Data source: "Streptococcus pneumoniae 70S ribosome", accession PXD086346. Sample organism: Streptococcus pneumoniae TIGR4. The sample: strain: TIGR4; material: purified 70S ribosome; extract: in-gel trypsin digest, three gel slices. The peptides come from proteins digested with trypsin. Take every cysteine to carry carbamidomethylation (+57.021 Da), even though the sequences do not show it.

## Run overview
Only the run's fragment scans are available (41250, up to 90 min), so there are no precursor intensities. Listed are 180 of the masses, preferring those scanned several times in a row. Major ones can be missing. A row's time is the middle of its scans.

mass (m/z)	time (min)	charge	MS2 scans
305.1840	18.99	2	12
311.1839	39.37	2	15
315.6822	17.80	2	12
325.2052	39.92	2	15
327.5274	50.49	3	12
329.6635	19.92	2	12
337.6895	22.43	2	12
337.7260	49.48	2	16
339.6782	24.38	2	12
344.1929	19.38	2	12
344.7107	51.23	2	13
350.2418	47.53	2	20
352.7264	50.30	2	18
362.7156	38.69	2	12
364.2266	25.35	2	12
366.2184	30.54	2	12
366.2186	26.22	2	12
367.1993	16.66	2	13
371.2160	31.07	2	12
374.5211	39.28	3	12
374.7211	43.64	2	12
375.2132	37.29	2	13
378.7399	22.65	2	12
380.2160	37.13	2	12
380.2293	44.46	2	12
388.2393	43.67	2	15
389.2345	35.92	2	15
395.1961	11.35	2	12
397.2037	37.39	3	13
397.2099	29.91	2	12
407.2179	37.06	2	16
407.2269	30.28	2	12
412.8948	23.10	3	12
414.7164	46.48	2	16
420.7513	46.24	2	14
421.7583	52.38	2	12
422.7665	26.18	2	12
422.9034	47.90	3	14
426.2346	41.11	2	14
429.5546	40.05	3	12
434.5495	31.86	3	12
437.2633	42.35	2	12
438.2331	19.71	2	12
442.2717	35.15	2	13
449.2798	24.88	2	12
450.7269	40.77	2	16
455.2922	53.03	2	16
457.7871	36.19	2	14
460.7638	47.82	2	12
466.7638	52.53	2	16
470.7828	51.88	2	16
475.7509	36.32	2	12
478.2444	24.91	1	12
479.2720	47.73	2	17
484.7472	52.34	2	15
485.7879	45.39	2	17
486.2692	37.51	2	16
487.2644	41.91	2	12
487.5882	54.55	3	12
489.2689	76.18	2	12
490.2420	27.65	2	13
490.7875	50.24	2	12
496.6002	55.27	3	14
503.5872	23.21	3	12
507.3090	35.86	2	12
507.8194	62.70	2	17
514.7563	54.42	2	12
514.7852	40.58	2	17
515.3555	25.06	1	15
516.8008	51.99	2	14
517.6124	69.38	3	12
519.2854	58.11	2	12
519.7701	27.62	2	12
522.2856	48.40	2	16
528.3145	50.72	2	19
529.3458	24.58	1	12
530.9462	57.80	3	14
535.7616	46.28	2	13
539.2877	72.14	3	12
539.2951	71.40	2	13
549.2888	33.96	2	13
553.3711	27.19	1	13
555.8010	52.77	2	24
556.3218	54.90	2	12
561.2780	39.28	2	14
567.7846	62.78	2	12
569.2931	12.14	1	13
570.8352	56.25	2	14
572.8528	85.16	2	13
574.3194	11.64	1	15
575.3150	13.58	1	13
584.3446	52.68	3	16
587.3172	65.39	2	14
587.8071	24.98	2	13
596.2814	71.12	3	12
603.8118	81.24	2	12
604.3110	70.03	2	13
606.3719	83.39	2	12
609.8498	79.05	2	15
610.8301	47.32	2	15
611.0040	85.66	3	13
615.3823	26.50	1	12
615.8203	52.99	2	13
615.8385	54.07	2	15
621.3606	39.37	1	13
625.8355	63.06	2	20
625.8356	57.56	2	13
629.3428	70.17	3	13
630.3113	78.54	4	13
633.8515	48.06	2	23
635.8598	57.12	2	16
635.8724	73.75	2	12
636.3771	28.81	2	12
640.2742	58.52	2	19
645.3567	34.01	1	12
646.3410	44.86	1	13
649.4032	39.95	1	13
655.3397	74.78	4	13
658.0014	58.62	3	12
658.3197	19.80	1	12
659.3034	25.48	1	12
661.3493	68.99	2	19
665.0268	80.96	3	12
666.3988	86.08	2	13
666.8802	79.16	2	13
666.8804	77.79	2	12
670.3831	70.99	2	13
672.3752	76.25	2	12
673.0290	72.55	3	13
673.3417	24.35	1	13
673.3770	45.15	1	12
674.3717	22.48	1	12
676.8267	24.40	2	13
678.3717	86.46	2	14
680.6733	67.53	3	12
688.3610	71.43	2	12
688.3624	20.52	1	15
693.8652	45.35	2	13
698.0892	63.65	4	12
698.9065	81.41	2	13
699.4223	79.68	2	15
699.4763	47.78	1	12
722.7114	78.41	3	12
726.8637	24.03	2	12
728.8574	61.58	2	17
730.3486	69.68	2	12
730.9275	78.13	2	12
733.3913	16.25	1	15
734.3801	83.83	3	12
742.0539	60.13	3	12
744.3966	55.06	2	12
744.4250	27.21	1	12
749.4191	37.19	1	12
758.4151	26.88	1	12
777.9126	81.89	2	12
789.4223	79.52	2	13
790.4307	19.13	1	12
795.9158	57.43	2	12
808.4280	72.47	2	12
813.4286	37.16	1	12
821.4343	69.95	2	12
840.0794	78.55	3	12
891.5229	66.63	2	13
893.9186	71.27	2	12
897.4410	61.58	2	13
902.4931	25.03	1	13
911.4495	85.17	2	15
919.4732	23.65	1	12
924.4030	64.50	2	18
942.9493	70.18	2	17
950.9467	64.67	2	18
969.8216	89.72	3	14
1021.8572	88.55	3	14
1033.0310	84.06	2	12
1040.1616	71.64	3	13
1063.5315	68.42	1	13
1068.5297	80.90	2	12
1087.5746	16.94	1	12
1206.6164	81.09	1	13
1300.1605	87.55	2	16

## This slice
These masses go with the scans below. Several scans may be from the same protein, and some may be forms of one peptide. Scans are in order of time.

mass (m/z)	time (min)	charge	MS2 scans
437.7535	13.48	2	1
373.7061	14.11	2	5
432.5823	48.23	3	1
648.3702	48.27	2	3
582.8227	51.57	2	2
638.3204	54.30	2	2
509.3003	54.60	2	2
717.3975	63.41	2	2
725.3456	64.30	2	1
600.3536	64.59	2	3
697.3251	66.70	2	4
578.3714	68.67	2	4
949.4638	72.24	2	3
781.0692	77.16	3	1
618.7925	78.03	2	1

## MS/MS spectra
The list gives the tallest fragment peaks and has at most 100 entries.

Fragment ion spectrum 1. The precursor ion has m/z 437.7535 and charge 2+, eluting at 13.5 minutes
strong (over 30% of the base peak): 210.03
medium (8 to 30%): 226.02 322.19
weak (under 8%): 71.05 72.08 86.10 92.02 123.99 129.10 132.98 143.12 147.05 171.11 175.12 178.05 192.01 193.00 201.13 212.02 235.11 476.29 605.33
Assignment: GIVEGSGKK
Assignment confidence: 90%
Source protein: Capsular polysaccharide biosynthesis protein Cps4E (cps4E, A0A0H2UNI5)
Explained peaks: 72.08 is imm V, 86.10 is imm L/I, 129.10 is y1-H2O, 143.12 is a2, 171.11 is b2, 201.13 is y4-H2O++, 476.29 is y5, 605.33 is y6

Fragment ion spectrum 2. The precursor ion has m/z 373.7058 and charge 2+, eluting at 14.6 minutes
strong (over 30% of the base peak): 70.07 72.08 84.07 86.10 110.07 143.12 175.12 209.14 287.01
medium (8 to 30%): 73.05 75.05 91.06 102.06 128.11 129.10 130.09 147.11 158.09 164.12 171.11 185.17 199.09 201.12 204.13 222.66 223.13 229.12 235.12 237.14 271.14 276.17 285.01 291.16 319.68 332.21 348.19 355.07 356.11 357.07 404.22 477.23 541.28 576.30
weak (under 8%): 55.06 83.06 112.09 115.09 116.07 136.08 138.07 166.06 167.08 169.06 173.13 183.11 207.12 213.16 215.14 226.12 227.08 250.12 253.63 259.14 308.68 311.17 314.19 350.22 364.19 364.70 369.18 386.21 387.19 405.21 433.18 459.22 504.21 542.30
Relative to scan 1, this peptide measures about 128.10 Da lighter. The peaks in common include that scan's b2. Moved by the same mass: scan 1's y5 to 348.19 (y4 here), y6 to 477.23 (y5 here).
Assignment: GIVEGSGK
Assignment confidence: 99%
Source protein: Capsular polysaccharide biosynthesis protein Cps4E (cps4E, A0A0H2UNI5)
Explained peaks: 72.08 is imm V, 86.10 is imm L/I, 102.06 is imm E, 129.10 is y1-H2O, 130.09 is y1-NH3, 143.12 is a2, 147.11 is y1, 171.11 is b2, 204.13 is y2, 291.16 is y3, 348.19 is y4, 364.70 is parent-H2O++, 459.22 is y5-H2O, 477.23 is y5, 576.30 is y6

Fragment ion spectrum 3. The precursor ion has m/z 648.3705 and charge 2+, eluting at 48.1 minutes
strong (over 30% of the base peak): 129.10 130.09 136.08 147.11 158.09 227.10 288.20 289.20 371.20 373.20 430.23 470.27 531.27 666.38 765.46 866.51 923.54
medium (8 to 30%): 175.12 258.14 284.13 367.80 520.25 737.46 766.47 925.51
Assignment: RVDVPVVTGPEK
Assignment confidence: 99%
Source protein: Signal recognition particle receptor FtsY (ftsY, A0A0H2UQF6)
Explained peaks: 129.10 is y1-H2O, 130.09 is y1-NH3, 147.11 is y1, 227.10 is internal-PE, 258.14 is y2-H2O, 371.20 is b3, 373.20 is y3, 430.23 is y4, 470.27 is b4, 531.27 is y5, 765.46 is b7, 866.51 is b8, 923.54 is b9

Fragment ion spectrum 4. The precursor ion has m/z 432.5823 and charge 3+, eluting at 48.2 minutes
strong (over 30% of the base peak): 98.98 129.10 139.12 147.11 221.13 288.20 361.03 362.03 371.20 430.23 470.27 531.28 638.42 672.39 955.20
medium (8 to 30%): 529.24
Same neutral mass as scan 3, in a different charge state and at about the same time. Shared peaks include scan 3's b3, b4, y1, y4 and y5.
Assignment: RVDVPVVTGPEK
Assignment confidence: 90%
Source protein: Signal recognition particle receptor FtsY (ftsY, A0A0H2UQF6)
Explained peaks: 129.10 is y1-H2O, 147.11 is y1, 371.20 is b3, 430.23 is y4, 470.27 is b4, 531.28 is y5

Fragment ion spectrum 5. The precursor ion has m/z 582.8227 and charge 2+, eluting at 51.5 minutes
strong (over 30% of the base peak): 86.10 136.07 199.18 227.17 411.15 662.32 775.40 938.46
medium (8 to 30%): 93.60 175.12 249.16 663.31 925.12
Assignment: ILYLTNANSR
Assignment confidence: 90%
Source protein: ATP-dependent DNA helicase (pcrA, A0A0H2UPX1)
Explained peaks: 86.10 is imm L/I, 136.07 is imm Y, 175.12 is y1, 199.18 is a2, 227.17 is b2, 662.32 is y6, 775.40 is y7, 938.46 is y8

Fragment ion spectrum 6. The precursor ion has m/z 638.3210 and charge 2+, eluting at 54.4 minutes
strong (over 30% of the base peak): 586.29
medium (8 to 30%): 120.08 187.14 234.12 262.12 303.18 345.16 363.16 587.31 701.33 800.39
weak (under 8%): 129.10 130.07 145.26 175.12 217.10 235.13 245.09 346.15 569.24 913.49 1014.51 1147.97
Assignment: NFTIVDPGEQR
Assignment confidence: 99%
Source protein: ATP-dependent DNA helicase (pcrA, A0A0H2UPX1)
Explained peaks: 120.08 is imm F, 175.12 is y1, 234.12 is a2, 245.09 is b2-NH3, 262.12 is b2, 303.18 is y2, 345.16 is b3-H2O, 363.16 is b3, 586.29 is y5, 701.33 is y6, 800.39 is y7, 913.49 is y8, 1014.51 is y9

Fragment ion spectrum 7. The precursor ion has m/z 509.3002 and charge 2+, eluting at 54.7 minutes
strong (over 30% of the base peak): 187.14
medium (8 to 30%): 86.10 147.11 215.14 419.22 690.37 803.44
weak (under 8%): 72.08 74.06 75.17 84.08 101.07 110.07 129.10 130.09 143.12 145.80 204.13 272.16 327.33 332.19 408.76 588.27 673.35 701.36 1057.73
Assignment: TILGTISNAK
Assignment confidence: 99%
Source protein: ATP-dependent DNA helicase (pcrA, A0A0H2UPX1)
Explained peaks: 74.06 is a1, 84.08 is imm K-NH3, 86.10 is imm L/I, 129.10 is y1-H2O, 130.09 is y1-NH3, 147.11 is y1, 187.14 is a2, 215.14 is b2, 272.16 is internal-LGT, 332.19 is y3, 419.22 is y4, 673.35 is y7-NH3, 690.37 is y7, 803.44 is y8

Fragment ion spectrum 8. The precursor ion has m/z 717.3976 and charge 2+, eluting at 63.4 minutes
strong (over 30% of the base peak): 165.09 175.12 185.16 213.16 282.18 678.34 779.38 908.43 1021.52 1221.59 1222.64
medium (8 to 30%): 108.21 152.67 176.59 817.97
Assignment: LVSLLETSESTVR
Assignment confidence: 99%
Source protein: Lactose phosphotransferase system repressor (lacR-1, A0A0H2UPN6)
Explained peaks: 175.12 is y1, 185.16 is a2, 213.16 is b2, 282.18 is b3-H2O, 678.34 is y6, 779.38 is y7, 908.43 is y8, 1021.52 is y9

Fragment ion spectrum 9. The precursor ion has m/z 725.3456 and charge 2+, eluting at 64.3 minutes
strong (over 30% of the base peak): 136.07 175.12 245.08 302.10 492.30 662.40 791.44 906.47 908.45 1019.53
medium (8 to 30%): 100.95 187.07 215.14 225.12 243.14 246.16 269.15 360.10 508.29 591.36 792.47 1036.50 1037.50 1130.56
Assignment: ADDELDEAVFVAR
Assignment confidence: 99%
Source protein: ATP-dependent DNA helicase (pcrA, A0A0H2UPX1)
Explained peaks: 175.12 is y1, 187.07 is b2, 215.14 is internal-EL-CO, 225.12 is internal-EL-H2O, 243.14 is internal-EL, 245.08 is internal-DE, 246.16 is y2, 302.10 is b3, 360.10 is internal-DDE, 492.30 is y4, 591.36 is y5, 662.40 is y6, 791.44 is y7, 906.47 is y8

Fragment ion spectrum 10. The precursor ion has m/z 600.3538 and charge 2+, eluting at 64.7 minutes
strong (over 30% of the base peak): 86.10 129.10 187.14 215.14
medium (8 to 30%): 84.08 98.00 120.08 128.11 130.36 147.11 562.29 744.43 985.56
Assignment: TILQAANEVIK
Assignment confidence: 90%
Source protein: ATP-dependent DNA helicase (pcrA, A0A0H2UPX1)
Explained peaks: 84.08 is imm K-NH3, 86.10 is imm L/I, 129.10 is y1-H2O, 147.11 is y1, 187.14 is a2, 215.14 is b2, 744.43 is y7, 985.56 is y9

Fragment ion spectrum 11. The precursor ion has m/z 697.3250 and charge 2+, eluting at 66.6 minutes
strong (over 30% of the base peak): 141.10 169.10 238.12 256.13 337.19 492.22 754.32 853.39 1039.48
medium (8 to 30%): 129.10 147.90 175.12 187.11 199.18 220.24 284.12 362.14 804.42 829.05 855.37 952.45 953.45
Assignment: ADPASVVFDGMER
Assignment confidence: 99%
Source protein: Signal recognition particle receptor FtsY (ftsY, A0A0H2UQF6)
Explained peaks: 141.10 is internal-PA-CO, 169.10 is internal-PA, 175.12 is y1, 187.11 is internal-SV, 256.13 is a3, 284.12 is b3, 492.22 is y4, 754.32 is y6, 853.39 is y7, 952.45 is y8, 953.45 is y8 13C, 1039.48 is y9

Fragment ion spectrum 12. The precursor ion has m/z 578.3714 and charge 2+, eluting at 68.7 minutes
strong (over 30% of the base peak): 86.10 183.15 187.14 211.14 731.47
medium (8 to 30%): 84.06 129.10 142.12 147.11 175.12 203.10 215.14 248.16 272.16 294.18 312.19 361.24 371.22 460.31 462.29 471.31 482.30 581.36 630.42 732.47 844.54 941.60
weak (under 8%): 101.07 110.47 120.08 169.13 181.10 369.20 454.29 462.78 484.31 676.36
Assignment: ITPLTGIVLTK
Assignment confidence: 99%
Source protein: Signal recognition particle receptor FtsY (ftsY, A0A0H2UQF6)
Explained peaks: 86.10 is imm L/I, 129.10 is y1-H2O, 147.11 is y1, 183.15 is internal-PL-CO, 187.14 is a2, 211.14 is internal-PL, 215.14 is b2, 248.16 is y2, 272.16 is internal-LTG, 294.18 is b3-H2O, 312.19 is b3, 361.24 is y3, 460.31 is y4, 462.29 is y9-H2O++, 462.78 is y9-NH3++, 471.31 is y9++, 482.30 is internal-PLTGI, 581.36 is internal-PLTGIV, 630.42 is y6, 731.47 is y7, 844.54 is y8, 941.60 is y9

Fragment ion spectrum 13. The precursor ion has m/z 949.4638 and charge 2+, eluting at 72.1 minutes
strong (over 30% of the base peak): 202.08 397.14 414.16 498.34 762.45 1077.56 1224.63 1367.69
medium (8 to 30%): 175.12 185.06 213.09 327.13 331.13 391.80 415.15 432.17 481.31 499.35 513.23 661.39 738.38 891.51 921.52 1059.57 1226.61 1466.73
Assignment: QSESVDFDDLIM(+15.99)LTLR
Assignment confidence: 90%
Source protein: ATP-dependent DNA helicase (pcrA, A0A0H2UPX1)
Explained peaks: 175.12 is y1, 327.13 is b3-H2O, 414.16 is b4-H2O, 415.15 is b4-NH3, 432.17 is b4, 513.23 is b5-H2O, 762.45 is y6, 1367.69 is y11, 1466.73 is y12

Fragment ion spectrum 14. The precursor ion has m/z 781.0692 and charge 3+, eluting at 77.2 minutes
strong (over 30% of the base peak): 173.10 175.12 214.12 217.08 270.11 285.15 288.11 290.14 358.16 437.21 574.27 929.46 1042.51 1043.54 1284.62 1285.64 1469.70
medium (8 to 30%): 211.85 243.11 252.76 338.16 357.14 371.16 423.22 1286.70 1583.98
Assignment: TATDASIGGVALNQINQLHFDR
Assignment confidence: 90%
Source protein: Lactose phosphotransferase system repressor (lacR-1, A0A0H2UPN6)
Explained peaks: 175.12 is y1, 214.12 is internal-GGV, 290.14 is y2, 371.16 is b4-H2O, 437.21 is y3, 574.27 is y4, 929.46 is y7, 1284.62 is y10

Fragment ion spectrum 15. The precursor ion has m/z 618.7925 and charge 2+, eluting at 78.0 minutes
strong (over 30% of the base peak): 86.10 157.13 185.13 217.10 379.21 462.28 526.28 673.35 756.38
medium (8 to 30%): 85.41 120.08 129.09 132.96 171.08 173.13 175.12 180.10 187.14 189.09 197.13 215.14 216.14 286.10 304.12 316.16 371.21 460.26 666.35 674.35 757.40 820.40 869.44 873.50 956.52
Assignment: TDSLM(+15.99)FFGFR
Assignment confidence: 98%
Source protein: Phosphatidylglycerol--prolipoprotein diacylglyceryl transferase (lgt, Q97Q19)
Explained peaks: 86.10 is imm L/I, 120.08 is imm F, 175.12 is y1, 189.09 is a2, 286.10 is b3-H2O, 304.12 is b3, 379.21 is y3, 526.28 is y4, 673.35 is y5, 956.52 is y8-CH4SO

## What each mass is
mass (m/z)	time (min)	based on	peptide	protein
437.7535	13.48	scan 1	GIVEGSGKK	cps4E
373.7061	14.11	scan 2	GIVEGSGK	cps4E
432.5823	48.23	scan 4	RVDVPVVTGPEK	ftsY
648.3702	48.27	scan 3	RVDVPVVTGPEK	ftsY
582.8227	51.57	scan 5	ILYLTNANSR	pcrA
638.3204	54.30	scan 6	NFTIVDPGEQR	pcrA
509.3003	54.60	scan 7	TILGTISNAK	pcrA
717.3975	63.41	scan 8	LVSLLETSESTVR	lacR-1
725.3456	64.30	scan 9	ADDELDEAVFVAR	pcrA
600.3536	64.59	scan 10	TILQAANEVIK	pcrA
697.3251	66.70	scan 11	ADPASVVFDGMER	ftsY
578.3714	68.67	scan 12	ITPLTGIVLTK	ftsY
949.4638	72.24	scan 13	QSESVDFDDLIM(+15.99)LTLR	pcrA
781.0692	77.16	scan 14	TATDASIGGVALNQINQLHFDR	lacR-1
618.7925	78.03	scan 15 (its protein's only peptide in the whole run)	TDSLM(+15.99)FFGFR	lgt (rests on one peptide)

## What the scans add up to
- Scans 1 and 2: 2 peptides of Capsular polysaccharide biosynthesis protein Cps4E (cps4E, A0A0H2UNI5). These scans cover residues 201-209 of its 211 residues.
- Scans 3, 4, 11 and 12: 3 peptides of Signal recognition particle receptor FtsY (ftsY, A0A0H2UQF6). These scans cover residues 278-302 and 369-379 of its 429 residues.
- Scans 5, 6, 7, 9, 10 and 13: 6 peptides of ATP-dependent DNA helicase (pcrA, A0A0H2UPX1). These scans cover residues 107-117, 138-147, 181-196, 286-296, 321-333 and 611-620 of its 763 residues.
- Scans 8 and 14: 2 peptides of Lactose phosphotransferase system repressor (lacR-1, A0A0H2UPN6). These scans cover residues 25-37 and 145-166 of its 246 residues.